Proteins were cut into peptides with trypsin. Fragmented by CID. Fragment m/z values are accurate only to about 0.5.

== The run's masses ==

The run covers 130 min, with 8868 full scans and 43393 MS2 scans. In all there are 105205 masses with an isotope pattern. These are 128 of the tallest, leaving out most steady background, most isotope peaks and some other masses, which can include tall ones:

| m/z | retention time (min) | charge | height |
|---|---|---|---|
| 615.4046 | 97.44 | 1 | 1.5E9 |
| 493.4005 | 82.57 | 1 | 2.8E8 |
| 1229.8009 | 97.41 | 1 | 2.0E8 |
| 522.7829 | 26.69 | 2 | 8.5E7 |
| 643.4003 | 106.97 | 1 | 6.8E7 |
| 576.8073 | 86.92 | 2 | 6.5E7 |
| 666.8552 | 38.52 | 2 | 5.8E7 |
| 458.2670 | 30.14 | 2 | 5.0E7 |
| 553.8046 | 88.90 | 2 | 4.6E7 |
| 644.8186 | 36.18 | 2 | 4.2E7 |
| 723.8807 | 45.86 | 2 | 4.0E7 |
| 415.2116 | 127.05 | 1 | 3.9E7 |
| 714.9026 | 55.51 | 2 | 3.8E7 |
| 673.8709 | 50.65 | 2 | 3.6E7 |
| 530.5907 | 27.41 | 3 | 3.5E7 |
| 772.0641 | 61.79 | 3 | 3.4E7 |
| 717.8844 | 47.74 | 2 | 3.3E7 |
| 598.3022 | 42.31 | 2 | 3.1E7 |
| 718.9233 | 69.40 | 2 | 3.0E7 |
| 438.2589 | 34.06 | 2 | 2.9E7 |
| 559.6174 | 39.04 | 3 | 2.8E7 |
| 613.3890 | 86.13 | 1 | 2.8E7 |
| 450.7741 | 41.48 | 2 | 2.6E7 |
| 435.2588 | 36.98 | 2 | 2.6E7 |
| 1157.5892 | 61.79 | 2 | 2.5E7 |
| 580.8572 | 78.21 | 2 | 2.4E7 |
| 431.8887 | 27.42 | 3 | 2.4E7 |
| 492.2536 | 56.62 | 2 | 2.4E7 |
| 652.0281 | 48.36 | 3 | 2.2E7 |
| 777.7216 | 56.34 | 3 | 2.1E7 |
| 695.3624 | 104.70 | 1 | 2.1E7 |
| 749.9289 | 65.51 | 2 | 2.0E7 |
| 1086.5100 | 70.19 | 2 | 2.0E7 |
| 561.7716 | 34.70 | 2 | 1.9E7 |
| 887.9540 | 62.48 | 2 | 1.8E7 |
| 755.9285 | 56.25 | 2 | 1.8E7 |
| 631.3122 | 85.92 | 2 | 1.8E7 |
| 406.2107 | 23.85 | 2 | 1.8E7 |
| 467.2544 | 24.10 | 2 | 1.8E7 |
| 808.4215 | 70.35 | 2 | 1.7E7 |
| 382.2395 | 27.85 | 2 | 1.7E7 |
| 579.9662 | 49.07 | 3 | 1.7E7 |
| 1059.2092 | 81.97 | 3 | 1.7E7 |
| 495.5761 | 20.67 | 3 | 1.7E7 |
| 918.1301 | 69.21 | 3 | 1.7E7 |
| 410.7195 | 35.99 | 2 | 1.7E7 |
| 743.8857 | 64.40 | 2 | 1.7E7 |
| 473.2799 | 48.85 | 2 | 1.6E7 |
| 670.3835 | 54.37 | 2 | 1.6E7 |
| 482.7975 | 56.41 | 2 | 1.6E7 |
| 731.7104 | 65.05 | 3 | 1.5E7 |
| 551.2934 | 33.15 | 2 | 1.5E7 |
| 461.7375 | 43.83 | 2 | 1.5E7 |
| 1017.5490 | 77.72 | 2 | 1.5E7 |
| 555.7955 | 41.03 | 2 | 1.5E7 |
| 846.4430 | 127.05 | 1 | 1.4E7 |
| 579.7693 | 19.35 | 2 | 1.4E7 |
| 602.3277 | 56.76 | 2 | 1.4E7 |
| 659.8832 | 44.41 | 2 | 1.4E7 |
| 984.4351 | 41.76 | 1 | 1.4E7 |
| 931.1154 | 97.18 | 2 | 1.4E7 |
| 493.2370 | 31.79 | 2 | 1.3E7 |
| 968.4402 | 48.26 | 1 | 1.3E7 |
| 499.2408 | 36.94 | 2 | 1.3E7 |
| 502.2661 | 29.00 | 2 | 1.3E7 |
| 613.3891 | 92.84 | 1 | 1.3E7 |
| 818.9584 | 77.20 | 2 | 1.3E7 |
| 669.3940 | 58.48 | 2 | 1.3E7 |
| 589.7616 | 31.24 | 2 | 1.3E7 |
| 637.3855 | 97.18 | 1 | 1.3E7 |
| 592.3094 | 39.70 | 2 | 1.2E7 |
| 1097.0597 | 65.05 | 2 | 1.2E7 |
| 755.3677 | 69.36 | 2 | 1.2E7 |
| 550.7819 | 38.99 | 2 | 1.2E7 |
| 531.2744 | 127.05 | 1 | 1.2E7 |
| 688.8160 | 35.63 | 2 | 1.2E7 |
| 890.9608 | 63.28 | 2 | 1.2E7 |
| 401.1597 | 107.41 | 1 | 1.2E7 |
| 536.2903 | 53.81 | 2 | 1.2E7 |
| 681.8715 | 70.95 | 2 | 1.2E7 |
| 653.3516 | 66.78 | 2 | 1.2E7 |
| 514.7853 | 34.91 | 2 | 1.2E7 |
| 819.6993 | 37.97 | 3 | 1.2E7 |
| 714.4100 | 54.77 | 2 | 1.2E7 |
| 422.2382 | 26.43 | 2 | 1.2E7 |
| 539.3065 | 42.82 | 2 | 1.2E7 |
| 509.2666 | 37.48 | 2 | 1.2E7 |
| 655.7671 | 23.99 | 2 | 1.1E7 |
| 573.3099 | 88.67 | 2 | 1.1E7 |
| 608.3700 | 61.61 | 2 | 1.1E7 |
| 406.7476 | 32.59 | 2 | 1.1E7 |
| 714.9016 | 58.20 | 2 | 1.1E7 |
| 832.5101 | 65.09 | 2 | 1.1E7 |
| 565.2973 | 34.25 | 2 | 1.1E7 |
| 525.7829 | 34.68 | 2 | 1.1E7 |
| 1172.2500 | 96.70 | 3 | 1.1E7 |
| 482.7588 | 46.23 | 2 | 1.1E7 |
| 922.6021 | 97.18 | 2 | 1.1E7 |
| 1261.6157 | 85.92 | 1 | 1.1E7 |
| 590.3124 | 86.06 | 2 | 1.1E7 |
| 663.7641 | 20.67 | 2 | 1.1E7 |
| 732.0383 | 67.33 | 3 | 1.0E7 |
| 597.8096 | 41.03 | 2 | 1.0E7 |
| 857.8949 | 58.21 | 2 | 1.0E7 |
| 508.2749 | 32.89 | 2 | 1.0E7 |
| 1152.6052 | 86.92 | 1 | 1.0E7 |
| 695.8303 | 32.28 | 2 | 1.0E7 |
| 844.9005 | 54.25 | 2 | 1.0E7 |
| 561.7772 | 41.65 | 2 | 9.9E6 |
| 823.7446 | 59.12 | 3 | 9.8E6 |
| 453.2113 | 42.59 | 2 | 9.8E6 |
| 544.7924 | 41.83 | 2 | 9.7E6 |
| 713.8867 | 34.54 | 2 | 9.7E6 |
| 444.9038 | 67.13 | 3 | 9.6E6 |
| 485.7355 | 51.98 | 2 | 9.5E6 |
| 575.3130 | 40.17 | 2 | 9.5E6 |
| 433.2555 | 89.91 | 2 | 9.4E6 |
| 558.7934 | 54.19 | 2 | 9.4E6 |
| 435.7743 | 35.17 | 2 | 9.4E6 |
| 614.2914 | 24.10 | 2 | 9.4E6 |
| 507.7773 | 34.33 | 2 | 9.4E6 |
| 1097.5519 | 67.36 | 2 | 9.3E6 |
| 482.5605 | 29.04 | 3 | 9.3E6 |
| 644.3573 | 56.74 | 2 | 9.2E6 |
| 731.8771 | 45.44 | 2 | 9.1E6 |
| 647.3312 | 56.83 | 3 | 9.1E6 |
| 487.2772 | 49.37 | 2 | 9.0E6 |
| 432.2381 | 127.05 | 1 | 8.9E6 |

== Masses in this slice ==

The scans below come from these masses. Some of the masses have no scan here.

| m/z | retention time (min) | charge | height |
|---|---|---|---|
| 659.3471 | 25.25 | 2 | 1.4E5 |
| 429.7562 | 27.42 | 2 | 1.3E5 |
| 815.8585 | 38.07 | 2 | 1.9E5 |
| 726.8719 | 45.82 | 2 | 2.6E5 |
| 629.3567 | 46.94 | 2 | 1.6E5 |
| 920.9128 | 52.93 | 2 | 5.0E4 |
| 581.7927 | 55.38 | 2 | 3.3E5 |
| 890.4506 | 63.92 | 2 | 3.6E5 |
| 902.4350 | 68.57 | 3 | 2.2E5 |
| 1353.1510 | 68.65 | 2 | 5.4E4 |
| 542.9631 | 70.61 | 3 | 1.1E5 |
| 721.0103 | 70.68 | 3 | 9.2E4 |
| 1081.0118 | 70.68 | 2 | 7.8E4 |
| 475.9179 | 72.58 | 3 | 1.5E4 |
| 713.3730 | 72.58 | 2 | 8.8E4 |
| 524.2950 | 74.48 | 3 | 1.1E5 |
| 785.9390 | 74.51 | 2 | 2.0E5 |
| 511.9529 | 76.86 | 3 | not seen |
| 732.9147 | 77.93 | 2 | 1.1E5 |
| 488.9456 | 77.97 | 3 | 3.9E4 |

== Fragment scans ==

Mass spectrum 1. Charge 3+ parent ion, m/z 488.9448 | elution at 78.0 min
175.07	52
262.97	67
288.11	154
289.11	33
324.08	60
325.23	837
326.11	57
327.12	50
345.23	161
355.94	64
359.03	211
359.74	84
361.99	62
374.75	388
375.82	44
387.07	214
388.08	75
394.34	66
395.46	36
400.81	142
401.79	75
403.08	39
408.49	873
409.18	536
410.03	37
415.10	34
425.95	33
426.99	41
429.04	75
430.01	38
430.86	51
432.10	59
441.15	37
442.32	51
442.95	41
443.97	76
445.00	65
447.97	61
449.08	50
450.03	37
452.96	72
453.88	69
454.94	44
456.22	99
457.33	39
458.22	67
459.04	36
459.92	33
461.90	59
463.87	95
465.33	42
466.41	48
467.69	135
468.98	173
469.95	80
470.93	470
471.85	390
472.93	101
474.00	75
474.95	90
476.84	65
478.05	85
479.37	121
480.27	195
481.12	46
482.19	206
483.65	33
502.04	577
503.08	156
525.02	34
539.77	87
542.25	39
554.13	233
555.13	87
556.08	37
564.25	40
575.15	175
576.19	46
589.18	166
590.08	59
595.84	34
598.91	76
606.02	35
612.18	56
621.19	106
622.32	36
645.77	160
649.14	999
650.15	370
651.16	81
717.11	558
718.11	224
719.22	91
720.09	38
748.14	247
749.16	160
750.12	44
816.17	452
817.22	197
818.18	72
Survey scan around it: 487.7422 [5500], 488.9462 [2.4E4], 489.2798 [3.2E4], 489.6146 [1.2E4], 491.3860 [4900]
Interpreted peaks: 288.11 [y2 +IR]; 387.07 [y3 +V]; 502.04 [y4 +D]; 649.14 [y5 +F]; 325.23 [y5^2+]; 748.14 [y6 +V]; 374.75 [y6^2+]; 456.22 [y7^2+ +Y]; 554.13 [b5]; 717.11 [b6 +Y]; 359.03 [b6^2+]; 816.17 [b7 +V]; 408.49 [b7^2+]; 482.19 [b8^2+ +F]; 539.77 [b9^2+ +D]; 589.18 [b10^2+ +V]; 645.77 [b11^2+ +I]; 388.08 [y3 isotope]; 503.08 [y4 isotope]; 555.13 [b5 isotope]; 650.15 [y5 isotope]; 718.11 [b6 isotope]; 817.22 [b7 isotope]
Shortlist: {"LQIQAYVFDVIR": "confident"}

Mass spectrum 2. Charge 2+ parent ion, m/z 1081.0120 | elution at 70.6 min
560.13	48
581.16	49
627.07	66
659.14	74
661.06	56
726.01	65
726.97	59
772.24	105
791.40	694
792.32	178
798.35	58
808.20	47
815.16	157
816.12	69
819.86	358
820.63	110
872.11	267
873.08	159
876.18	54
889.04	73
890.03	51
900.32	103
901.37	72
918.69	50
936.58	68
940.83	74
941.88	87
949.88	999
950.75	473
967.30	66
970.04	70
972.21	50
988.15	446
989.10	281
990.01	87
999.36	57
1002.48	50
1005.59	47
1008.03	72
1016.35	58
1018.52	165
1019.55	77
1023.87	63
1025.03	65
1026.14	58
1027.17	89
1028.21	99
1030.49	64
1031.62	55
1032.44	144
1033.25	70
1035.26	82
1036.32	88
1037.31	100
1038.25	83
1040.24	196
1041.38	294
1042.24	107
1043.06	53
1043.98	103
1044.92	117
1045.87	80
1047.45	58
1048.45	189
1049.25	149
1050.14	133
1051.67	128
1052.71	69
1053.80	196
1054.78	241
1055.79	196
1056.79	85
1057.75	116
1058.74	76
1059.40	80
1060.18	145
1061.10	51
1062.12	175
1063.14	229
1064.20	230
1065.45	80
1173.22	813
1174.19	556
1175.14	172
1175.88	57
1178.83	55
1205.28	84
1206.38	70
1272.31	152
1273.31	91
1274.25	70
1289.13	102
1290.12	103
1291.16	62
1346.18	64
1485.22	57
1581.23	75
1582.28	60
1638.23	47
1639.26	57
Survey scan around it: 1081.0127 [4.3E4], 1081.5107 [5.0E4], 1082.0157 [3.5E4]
Interpreted peaks: 661.06 [y6]; 815.16 [y8 +PG]; 872.11 [y9 +G]; 1173.22 [y12 +PGF]; 1272.31 [y13 +V]; 791.40 [y16^2+ +PPD]; 819.86 [y17^2+ +G]; 949.88 [y19^2+ +PY]; 889.04 [b8]; 988.15 [b9 +V]; 1289.13 [b12 +PGF]; 659.14 [b6-18]; 970.04 [b9-18]; 816.12 [y8 isotope]; 873.08 [y9 isotope]; 890.03 [b8 isotope]; 989.10 [b9 isotope]; 1174.19 [y12 isotope]; 1273.31 [y13 isotope]; 1290.12 [b12 isotope]
Shortlist: {"FDPYGPPDVPGFGPGPGQFGR": "confident"}

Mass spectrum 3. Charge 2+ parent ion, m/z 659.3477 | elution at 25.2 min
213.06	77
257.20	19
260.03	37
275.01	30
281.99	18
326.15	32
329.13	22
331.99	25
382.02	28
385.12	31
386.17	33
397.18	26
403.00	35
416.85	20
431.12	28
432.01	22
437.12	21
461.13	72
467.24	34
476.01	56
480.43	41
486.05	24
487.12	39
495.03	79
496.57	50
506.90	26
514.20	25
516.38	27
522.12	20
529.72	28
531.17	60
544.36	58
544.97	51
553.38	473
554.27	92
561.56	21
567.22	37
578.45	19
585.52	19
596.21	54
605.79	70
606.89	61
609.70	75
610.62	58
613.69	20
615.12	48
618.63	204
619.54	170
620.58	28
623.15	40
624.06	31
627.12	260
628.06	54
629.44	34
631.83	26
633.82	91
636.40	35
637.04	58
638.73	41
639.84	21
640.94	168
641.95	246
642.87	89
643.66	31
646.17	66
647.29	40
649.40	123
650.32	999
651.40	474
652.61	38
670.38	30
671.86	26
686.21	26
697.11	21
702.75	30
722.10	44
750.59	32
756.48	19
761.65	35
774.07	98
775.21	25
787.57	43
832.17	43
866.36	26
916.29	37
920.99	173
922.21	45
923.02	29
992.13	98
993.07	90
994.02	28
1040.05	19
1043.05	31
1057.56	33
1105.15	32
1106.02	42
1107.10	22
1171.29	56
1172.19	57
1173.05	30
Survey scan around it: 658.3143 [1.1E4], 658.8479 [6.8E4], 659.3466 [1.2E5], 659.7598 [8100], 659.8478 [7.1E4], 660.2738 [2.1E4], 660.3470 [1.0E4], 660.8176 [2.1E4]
Interpreted peaks: 275.01 [y2 +QK]; 403.00 [y3 +Q]; 531.17 [y4 +Q]; 646.17 [y5 +D]; 774.07 [y6 +Q]; 920.99 [y7 +M(+15.99)]; 992.13 [y8 +A]; 553.38 [y9^2+ +L]; 213.06 [b2 +VL]; 326.15 [b3 +L]; 397.18 [b4 +A]; 1171.29 [b10]; 650.32 [prec-18^2+]; 775.21 [y6 isotope]
Shortlist: {"VLLAM(+15.99)QDQQQK": "confident"}

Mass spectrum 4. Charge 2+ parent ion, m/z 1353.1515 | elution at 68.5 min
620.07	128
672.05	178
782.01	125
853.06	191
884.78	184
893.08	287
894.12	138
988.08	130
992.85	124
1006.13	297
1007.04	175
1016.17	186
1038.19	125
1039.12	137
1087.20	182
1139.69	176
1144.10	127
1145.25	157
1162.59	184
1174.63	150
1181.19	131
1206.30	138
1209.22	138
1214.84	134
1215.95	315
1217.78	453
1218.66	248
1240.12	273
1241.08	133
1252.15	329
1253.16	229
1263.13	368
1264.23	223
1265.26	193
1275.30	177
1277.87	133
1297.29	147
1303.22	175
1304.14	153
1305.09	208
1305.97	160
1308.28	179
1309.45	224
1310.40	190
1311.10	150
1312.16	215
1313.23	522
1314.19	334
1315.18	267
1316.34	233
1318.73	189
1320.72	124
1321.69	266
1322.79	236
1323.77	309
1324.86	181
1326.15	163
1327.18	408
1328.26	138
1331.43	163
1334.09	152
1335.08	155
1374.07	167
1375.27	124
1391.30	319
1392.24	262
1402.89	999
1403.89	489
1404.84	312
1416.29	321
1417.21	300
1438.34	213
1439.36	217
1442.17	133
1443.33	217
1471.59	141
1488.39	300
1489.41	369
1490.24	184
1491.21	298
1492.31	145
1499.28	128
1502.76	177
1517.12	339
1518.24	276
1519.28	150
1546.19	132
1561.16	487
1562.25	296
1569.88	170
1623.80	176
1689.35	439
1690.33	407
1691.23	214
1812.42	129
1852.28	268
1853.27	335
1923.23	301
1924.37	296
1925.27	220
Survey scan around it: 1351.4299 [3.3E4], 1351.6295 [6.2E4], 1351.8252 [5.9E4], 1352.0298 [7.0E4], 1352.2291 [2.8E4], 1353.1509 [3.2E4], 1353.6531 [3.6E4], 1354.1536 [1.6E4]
Interpreted peaks: 620.07 [y6]; 893.08 [y9 +SGE]; 1006.13 [y10 +L]; 1206.30 [y12 +SI]; 1263.13 [y13 +G]; 1391.30 [y14 +Q]; 1689.35 [y18]; 1217.78 [y25^2+]; 782.01 [b8]; 853.06 [b9 +A]; 1016.17 [b10 +Y]; 1144.10 [b12 +GA]; 1499.28 [b16]; 1812.42 [b19 +SIL]; 1297.29 [b14-17]; 988.08 [a10 or y10-18]; 894.12 [y9 isotope]; 1007.04 [y10 isotope]; 1264.23 [y13 isotope]; 1392.24 [y14 isotope]; 1690.33 [y18 isotope]
Shortlist: {"GVNPDEAVAYGAAVQGSILSGEGGEETK": "confident"}

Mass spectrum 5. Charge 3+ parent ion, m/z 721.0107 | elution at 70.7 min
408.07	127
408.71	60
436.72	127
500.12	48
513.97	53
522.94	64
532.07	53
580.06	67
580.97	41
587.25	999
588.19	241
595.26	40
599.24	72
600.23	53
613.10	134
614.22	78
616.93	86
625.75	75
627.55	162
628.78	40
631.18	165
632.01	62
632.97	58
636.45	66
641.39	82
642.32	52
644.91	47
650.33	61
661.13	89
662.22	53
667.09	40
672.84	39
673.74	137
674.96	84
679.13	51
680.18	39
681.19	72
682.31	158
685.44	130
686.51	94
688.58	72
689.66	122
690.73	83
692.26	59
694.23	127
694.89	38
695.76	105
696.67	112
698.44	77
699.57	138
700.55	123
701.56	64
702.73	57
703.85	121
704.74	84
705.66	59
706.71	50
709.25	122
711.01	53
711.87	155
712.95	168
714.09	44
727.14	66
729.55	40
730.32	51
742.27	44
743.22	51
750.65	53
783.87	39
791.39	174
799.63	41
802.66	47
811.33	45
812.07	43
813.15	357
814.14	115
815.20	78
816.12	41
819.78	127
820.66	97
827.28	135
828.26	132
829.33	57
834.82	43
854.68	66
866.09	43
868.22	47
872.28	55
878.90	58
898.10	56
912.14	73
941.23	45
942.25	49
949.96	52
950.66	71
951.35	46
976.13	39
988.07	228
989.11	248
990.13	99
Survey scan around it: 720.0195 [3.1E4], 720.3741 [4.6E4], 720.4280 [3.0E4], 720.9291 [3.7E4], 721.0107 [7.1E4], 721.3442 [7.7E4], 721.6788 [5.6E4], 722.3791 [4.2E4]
Interpreted peaks: 587.25 [y12^2+]; 694.23 [y14^2+ +DV]; 791.39 [y16^2+ +PP]; 673.74 [b13^2+]
Shortlist: {"FDPYGPPDVPGFGPGPGQFGR": "confident"}

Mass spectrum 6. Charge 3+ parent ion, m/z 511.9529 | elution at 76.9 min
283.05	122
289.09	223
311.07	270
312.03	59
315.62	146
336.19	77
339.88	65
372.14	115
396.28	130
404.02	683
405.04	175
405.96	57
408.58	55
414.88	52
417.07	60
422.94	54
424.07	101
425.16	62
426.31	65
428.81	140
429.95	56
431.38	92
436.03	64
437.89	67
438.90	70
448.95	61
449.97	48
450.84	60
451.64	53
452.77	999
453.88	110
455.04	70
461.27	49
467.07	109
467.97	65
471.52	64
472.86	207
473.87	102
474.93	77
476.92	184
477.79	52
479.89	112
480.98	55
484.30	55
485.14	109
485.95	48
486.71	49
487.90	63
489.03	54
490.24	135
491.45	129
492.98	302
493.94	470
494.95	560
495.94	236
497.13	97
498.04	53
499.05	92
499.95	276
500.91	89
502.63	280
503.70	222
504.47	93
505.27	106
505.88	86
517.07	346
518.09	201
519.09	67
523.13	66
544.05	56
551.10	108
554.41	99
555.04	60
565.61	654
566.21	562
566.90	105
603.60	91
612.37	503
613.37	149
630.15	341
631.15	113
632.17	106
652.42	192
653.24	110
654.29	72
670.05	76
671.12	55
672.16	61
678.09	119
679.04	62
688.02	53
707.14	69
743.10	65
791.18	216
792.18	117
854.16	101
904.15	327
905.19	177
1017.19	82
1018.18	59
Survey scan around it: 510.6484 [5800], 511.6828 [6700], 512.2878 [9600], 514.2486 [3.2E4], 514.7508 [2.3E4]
Interpreted peaks: 289.09 [y2 +NR]; 404.02 [y3 +D]; 517.07 [y4 +L]; 630.15 [y5 +L]; 315.62 [y5^2+]; 372.14 [y6^2+ +L]; 428.81 [y7^2+ +I]; 612.37 [y11^2+]; 311.07 [b2 +YF]; 678.09 [b6]; 791.18 [b7 +I]; 396.28 [b7^2+]; 904.15 [b8 +L]; 452.77 [b8^2+]; 565.61 [b10^2+ +LL]; 499.05 [y4-18]; 283.05 [a2]; 505.88 [prec-18^3+]; 405.04 [y3 isotope]; 631.15 [y5 isotope]; 679.04 [b6 isotope]; 792.18 [b7 isotope]; 905.19 [b8 isotope]
Shortlist: {"YFPQAAILLLDNR": "confident"}

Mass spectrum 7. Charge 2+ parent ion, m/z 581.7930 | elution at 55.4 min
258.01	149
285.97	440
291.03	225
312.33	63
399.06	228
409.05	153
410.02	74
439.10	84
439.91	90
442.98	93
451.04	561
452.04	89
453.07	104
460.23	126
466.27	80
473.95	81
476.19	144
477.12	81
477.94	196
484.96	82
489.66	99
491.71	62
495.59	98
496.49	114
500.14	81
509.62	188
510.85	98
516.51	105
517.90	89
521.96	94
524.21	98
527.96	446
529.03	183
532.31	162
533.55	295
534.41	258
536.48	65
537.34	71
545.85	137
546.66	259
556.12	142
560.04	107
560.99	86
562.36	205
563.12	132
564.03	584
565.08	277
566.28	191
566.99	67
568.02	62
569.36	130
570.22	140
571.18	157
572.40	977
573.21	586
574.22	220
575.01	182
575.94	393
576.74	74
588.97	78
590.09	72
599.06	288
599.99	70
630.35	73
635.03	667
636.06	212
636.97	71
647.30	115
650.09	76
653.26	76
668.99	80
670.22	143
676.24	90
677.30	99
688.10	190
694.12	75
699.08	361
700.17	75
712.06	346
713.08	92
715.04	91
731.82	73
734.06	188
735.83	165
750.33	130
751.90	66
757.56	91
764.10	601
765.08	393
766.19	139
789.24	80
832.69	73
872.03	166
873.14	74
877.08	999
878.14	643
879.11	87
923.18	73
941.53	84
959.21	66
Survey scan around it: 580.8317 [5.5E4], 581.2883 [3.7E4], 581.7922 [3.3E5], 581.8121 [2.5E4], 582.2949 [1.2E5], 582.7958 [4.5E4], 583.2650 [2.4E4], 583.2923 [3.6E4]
Interpreted peaks: 291.03 [y3 +SGK]; 451.04 [y4 +C(+57.02)]; 564.03 [y5 +I]; 635.03 [y6 +A]; 764.10 [y7 +E]; 877.08 [y8 +L]; 524.21 [y10^2+ +GI]; 285.97 [b3 +DGI]; 399.06 [b4 +L]; 527.96 [b5 +E]; 599.06 [b6 +A]; 712.06 [b7 +I]; 959.21 [b9 +C(+57.02)S]; 694.12 [b7-18]; 258.01 [a3]; 572.40 [prec-18^2+]; 452.04 [y4 isotope]; 529.03 [b5 isotope]; 565.08 [y5 isotope]; 599.99 [b6 isotope]; 636.06 [y6 isotope]; 713.08 [b7 isotope]; 878.14 [y8 isotope]
Shortlist: {"DGILEAIC(+57.02)SGK": "confident"}

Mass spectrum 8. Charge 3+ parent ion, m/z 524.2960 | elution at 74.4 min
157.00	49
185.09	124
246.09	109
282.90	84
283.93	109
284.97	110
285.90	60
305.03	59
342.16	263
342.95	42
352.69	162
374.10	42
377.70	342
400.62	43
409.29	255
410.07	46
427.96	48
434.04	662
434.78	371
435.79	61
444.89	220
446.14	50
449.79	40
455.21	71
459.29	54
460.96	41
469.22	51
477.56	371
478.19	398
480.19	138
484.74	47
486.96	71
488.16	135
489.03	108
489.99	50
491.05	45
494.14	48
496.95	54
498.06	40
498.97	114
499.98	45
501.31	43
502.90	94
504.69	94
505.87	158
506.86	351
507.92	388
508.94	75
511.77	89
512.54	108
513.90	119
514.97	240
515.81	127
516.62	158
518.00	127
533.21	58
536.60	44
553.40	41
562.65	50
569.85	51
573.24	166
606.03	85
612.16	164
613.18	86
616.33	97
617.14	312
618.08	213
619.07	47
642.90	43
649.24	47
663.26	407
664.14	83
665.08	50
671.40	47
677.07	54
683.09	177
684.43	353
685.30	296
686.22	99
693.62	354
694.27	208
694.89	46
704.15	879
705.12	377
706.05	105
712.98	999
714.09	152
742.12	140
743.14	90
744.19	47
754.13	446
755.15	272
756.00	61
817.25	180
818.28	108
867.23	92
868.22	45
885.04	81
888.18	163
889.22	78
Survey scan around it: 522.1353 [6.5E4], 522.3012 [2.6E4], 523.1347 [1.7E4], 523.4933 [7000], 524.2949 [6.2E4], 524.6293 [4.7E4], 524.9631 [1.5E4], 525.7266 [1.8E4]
Interpreted peaks: 246.09 [y2 +VK]; 488.16 [y4 +EI]; 617.14 [y5 +E]; 704.15 [y6 +S]; 352.69 [y6^2+]; 817.25 [y7 +L]; 409.29 [y7^2+]; 444.89 [y8^2+ +A]; 480.19 [y9^2+ +A]; 536.60 [y10^2+ +I]; 693.62 [y13^2+ +DAQ]; 185.09 [b2 +AL]; 498.97 [b5 +DAQ]; 612.16 [b6 +I]; 683.09 [b7 +A]; 342.16 [b7^2+]; 754.13 [b8 +A]; 377.70 [b8^2+]; 867.23 [b9 +L]; 434.04 [b9^2+]; 478.19 [b10^2+ +S]; 663.26 [b13^2+ +EEI]; 712.98 [b14^2+ +V]; 157.00 [a2]; 499.98 [b5 isotope]; 613.18 [b6 isotope]; 705.12 [y6 isotope]; 755.15 [b8 isotope]; 818.28 [y7 isotope]; 868.22 [b9 isotope]
Shortlist: {"ALDAQIAALSEEIVK": "confident"}

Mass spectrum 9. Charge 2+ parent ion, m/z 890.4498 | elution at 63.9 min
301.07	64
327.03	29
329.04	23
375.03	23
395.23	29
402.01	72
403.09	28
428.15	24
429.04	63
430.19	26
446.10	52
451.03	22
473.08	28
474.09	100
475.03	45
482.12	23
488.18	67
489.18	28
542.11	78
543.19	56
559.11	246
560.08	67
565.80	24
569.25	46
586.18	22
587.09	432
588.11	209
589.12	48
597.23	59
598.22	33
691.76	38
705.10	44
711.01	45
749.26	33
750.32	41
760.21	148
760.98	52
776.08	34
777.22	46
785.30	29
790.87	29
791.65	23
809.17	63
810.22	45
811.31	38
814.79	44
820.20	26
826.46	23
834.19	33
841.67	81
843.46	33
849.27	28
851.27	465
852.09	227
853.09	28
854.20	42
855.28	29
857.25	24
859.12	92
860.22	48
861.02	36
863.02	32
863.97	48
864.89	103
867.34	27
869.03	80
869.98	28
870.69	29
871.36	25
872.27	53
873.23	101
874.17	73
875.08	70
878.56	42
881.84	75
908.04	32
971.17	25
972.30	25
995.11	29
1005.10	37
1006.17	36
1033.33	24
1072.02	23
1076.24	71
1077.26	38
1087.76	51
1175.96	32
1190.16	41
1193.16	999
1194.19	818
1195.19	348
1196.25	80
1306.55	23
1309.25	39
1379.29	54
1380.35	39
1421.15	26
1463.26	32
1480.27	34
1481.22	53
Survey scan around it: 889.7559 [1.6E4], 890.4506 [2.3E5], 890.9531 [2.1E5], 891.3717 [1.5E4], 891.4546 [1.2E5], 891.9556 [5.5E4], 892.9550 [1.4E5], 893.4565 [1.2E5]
Interpreted peaks: 451.03 [y3 +EFR]; 809.17 [y6 +NED]; 1193.16 [y10]; 1306.55 [y11 +I]; 760.21 [y14^2+ +VGG]; 474.09 [b5]; 587.09 [b6 +I]; 785.30 [b8 +PT]; 872.27 [b9 +S]; 569.25 [b6-18]; 854.20 [b9-18]; 446.10 [a5]; 559.11 [a6]; 588.11 [b6 isotope]; 855.28 [b9-18 isotope]; 1194.19 [y10 isotope]
Shortlist: {"IFVGGIPTSVNEDEFR": "confident"}

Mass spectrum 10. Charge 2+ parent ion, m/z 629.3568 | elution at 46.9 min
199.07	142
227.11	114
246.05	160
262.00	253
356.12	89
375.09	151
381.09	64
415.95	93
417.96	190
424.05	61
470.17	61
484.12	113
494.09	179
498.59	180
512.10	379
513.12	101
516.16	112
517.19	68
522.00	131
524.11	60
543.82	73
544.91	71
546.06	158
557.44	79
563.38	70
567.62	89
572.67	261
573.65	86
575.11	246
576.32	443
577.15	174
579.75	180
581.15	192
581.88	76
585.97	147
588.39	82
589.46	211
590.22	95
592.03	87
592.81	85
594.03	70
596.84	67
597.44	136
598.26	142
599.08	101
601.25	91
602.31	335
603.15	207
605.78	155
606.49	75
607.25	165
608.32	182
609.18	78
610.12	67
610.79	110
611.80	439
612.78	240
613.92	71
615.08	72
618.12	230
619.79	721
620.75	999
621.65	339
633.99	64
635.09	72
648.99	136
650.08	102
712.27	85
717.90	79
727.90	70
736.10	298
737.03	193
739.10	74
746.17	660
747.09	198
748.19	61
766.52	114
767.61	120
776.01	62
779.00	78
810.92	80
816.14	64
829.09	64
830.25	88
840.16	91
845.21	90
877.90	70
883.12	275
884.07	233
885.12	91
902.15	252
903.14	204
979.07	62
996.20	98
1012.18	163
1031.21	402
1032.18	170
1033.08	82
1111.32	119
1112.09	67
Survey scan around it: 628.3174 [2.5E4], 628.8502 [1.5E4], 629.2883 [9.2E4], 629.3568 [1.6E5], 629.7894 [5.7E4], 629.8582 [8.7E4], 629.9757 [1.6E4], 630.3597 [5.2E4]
Interpreted peaks: 246.05 [y2 +VK]; 417.96 [y4 +GD]; 546.06 [y5 +Q]; 746.17 [y7 +LS]; 845.21 [y8 +V]; 902.15 [y9 +G]; 1031.21 [y10 +E]; 516.16 [y10^2+]; 572.67 [y11^2+ +L]; 356.12 [b3 +ILE]; 512.10 [b5 +GV]; 712.27 [b7 +LS]; 1111.32 [b11]; 615.08 [y6-18]; 494.09 [b5-18]; 607.25 [b6-18]; 484.12 [a5]; 513.12 [b5 isotope]; 747.09 [y7 isotope]; 1032.18 [y10 isotope]
Shortlist: {"ILEGVLSQGDVK": "confident"}

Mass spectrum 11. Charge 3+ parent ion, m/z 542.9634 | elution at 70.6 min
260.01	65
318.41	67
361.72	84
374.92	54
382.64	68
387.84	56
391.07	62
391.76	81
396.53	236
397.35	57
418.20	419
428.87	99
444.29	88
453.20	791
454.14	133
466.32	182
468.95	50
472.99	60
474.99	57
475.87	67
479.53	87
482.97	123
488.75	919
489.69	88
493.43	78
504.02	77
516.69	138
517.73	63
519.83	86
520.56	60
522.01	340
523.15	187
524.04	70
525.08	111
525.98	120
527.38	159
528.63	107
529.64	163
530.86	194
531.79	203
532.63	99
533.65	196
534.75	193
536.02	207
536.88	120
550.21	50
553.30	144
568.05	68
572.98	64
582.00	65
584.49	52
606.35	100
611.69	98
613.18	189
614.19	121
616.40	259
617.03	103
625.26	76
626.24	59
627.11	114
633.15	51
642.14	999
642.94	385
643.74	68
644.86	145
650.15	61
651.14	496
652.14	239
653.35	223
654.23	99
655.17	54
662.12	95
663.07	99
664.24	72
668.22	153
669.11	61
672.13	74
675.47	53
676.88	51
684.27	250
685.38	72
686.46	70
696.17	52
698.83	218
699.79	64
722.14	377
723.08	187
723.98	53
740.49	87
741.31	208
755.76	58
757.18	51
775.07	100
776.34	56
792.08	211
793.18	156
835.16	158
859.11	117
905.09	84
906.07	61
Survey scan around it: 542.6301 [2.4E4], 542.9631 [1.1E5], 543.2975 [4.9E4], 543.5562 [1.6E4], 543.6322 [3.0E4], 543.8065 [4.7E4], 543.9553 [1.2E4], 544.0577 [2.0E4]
Interpreted peaks: 260.01 [y2 +IK]; 374.92 [y3 +D]; 522.01 [y4 +F]; 651.14 [y5 +E]; 722.14 [y6 +A]; 835.16 [y7 +L]; 418.20 [y7^2+]; 757.18 [y13^2+]; 550.21 [b5]; 663.07 [b6 +L]; 792.08 [b7 +E]; 396.53 [b7^2+]; 453.20 [b8^2+ +L]; 488.75 [b9^2+ +A]; 553.30 [b10^2+ +E]; 684.27 [b12^2+ +FD]; 633.15 [y5-18]; 652.14 [y5 isotope]; 723.08 [y6 isotope]
Shortlist: {"IHLADLELAEFDIK": "confident"}

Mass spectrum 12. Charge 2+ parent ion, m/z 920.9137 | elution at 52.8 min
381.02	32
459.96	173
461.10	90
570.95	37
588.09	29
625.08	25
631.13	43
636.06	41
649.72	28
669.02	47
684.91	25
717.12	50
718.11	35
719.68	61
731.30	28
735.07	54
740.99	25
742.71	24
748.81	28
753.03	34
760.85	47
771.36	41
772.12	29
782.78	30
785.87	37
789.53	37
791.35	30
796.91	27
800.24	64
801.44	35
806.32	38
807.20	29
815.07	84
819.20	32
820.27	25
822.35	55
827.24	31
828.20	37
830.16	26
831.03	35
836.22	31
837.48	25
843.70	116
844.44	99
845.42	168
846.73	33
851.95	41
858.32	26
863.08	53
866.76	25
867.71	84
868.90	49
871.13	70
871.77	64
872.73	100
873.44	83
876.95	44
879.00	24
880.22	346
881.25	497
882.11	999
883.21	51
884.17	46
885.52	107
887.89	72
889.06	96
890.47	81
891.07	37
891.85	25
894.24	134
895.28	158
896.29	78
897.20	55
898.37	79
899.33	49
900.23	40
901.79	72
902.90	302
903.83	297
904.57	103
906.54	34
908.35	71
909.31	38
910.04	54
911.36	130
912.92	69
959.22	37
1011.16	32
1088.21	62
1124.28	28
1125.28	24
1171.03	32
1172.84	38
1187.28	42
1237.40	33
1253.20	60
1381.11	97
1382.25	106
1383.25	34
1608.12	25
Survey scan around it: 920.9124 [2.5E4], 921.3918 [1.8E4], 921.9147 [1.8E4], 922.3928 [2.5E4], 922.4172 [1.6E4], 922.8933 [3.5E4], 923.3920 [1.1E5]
Interpreted peaks: 459.96 [y4]; 588.09 [y5 +Q]; 717.12 [y6 +E]; 830.16 [y7 +L]; 959.22 [y8 +E]; 1088.21 [y9 +E]; 1187.28 [y10 +V]; 753.03 [b6]; 882.11 [b7 +E]; 1011.16 [b8 +E]; 1124.28 [b9 +L]; 1253.20 [b10 +E]; 636.06 [b5-18]; 735.07 [b6-18]; 883.21 [b7 isotope]; 1125.28 [b9 isotope]
Shortlist: {"M(+15.99)TEEFVEELEQPESK": "confident"}

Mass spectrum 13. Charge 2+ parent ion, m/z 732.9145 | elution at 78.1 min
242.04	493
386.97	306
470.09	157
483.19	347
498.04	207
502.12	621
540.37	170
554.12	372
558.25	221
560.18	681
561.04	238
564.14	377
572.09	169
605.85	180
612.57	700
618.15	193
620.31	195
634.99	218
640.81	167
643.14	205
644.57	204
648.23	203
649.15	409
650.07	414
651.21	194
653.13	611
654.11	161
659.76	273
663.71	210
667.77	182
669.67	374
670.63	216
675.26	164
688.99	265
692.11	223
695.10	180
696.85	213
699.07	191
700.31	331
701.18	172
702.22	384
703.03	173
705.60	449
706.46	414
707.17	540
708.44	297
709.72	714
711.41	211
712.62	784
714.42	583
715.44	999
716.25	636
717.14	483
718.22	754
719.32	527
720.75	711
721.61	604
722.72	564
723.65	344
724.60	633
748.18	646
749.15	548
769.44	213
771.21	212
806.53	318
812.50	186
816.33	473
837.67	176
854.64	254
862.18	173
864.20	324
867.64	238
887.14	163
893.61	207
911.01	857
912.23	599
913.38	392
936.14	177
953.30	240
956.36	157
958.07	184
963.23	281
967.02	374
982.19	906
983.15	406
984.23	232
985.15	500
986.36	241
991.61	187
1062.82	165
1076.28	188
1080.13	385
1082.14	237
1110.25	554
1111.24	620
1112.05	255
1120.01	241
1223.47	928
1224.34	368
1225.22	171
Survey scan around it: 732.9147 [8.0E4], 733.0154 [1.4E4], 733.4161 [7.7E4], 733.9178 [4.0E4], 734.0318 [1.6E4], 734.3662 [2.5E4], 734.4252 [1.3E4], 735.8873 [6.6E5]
The same neutral mass as scan 1, at another charge and at about the same time. The peaks in common include that scan's b5, b7, y3, y4, y5 and y6.
Interpreted peaks: 386.97 [y3 +VIR]; 502.12 [y4 +D]; 649.15 [y5 +F]; 748.18 [y6 +V]; 911.01 [y7 +Y]; 982.19 [y8 +A]; 1110.25 [y9 +Q]; 1223.47 [y10 +I]; 242.04 [b2 +LQ]; 483.19 [b4 +IQ]; 554.12 [b5 +A]; 816.33 [b7 +YV]; 963.23 [b8 +F]; 699.07 [b6-18]; 983.15 [y8 isotope]; 1224.34 [y10 isotope]
Shortlist: {"LQIQAYVFDVIR": "confident"}

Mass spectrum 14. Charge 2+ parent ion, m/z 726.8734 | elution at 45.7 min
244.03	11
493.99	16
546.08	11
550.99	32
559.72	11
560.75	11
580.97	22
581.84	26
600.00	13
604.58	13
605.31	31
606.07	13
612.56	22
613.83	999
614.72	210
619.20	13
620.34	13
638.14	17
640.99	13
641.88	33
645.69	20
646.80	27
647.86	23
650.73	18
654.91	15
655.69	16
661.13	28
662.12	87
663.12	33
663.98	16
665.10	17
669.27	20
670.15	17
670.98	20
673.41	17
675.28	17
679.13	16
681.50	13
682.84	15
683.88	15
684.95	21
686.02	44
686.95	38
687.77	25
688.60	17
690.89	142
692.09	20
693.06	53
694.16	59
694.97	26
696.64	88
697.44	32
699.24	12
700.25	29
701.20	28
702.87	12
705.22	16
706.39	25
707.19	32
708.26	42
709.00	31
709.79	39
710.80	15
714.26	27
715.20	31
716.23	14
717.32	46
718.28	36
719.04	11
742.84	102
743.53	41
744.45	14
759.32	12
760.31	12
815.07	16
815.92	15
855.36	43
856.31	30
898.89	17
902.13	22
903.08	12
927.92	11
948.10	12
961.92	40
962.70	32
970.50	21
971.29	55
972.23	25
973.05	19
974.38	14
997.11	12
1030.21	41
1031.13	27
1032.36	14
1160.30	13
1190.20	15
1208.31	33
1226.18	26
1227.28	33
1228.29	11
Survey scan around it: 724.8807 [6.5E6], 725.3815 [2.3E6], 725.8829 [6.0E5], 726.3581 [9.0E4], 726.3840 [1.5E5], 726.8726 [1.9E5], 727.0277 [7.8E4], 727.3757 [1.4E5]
Interpreted peaks: 613.83 [y12^2+]
Shortlist: {"ILPVGASSFSEAM(+15.99)K": "fairly confident"}

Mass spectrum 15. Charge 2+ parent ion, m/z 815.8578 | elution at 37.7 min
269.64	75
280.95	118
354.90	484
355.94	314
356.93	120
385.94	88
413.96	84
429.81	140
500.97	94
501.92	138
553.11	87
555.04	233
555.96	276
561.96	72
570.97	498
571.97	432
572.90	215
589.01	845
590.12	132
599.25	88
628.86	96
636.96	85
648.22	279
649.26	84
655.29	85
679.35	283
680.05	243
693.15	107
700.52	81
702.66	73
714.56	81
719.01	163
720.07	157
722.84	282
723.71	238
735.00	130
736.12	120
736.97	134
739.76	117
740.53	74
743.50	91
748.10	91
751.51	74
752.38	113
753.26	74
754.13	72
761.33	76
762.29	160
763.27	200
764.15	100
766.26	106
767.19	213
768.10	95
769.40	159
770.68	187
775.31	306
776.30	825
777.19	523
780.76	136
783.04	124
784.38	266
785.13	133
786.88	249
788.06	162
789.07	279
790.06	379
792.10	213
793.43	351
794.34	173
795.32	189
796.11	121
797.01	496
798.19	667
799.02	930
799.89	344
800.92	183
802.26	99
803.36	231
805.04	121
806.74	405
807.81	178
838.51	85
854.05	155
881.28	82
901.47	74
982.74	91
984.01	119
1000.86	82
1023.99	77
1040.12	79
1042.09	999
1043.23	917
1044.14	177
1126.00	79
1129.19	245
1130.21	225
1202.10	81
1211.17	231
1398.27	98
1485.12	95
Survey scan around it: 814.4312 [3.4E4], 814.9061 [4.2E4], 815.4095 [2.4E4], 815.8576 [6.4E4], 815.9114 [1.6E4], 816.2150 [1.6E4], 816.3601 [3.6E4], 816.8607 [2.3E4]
Interpreted peaks: 648.22 [y6]; 1042.09 [y10]; 1129.19 [y11 +S]; 501.92 [b5]; 589.01 [b6 +S]; 783.04 [b8 +PP]; 854.05 [b9 +A]; 1211.17 [b12 +EEV]; 500.97 [y5-18]; 570.97 [b6-18]; 806.74 [prec-18^2+]; 590.12 [b6 isotope]; 649.26 [y6 isotope]
Shortlist: {"DVSEASPPAEEVDASQ": "fairly confident"}

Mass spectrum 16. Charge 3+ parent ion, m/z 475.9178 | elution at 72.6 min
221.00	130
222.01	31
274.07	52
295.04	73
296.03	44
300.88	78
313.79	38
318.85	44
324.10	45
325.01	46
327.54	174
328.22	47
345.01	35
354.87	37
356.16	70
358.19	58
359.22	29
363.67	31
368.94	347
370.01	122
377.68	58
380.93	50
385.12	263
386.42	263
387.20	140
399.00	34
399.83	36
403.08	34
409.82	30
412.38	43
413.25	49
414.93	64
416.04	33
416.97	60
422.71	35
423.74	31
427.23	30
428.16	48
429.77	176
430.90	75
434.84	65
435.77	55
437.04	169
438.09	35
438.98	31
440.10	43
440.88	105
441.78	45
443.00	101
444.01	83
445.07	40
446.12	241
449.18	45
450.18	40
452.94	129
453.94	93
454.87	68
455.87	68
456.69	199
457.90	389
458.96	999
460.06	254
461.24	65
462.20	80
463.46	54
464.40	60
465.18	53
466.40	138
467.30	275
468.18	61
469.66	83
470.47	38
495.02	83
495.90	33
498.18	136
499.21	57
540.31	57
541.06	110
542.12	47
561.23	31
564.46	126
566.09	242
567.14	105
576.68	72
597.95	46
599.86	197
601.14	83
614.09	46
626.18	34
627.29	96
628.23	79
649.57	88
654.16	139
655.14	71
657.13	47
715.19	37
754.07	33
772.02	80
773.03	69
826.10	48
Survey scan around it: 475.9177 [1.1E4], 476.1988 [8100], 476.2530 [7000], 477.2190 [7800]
Interpreted peaks: 274.07 [y2 +VR]; 437.04 [y3 +Y]; 715.19 [y5 +DY]; 386.42 [y6^2+ +G]; 443.00 [y7^2+ +I]; 564.46 [y9^2+ +EL]; 599.86 [y10^2+ +A]; 541.06 [b5]; 654.16 [b6 +I]; 327.54 [b6^2+]; 495.02 [b9^2+ +GDY]; 438.09 [y3 isotope]; 542.12 [b5 isotope]; 655.14 [b6 isotope]
Shortlist: {"NLAELIGDYYVR": "fairly confident"}

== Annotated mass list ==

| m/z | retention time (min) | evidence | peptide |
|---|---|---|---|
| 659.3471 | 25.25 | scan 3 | VLLAM(+15.99)QDQQQK |
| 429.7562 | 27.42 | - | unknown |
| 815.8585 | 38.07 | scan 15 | DVSEASPPAEEVDASQ |
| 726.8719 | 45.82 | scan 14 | ILPVGASSFSEAM(+15.99)K |
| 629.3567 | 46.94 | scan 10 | ILEGVLSQGDVK |
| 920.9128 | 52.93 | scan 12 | M(+15.99)TEEFVEELEQPESK |
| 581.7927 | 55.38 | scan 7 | DGILEAIC(+57.02)SGK |
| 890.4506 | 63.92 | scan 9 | IFVGGIPTSVNEDEFR |
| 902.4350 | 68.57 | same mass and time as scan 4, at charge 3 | GVNPDEAVAYGAAVQGSILSGEGGEETK |
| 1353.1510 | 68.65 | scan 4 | GVNPDEAVAYGAAVQGSILSGEGGEETK |
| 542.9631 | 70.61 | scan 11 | IHLADLELAEFDIK |
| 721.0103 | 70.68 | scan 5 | FDPYGPPDVPGFGPGPGQFGR |
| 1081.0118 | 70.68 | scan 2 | FDPYGPPDVPGFGPGPGQFGR |
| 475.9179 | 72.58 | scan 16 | NLAELIGDYYVR |
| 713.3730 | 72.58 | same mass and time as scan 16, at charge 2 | NLAELIGDYYVR |
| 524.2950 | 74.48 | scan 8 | ALDAQIAALSEEIVK |
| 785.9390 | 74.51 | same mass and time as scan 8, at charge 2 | ALDAQIAALSEEIVK |
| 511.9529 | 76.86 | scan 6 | YFPQAAILLLDNR |
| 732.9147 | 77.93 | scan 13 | LQIQAYVFDVIR |
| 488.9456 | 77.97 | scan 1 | LQIQAYVFDVIR |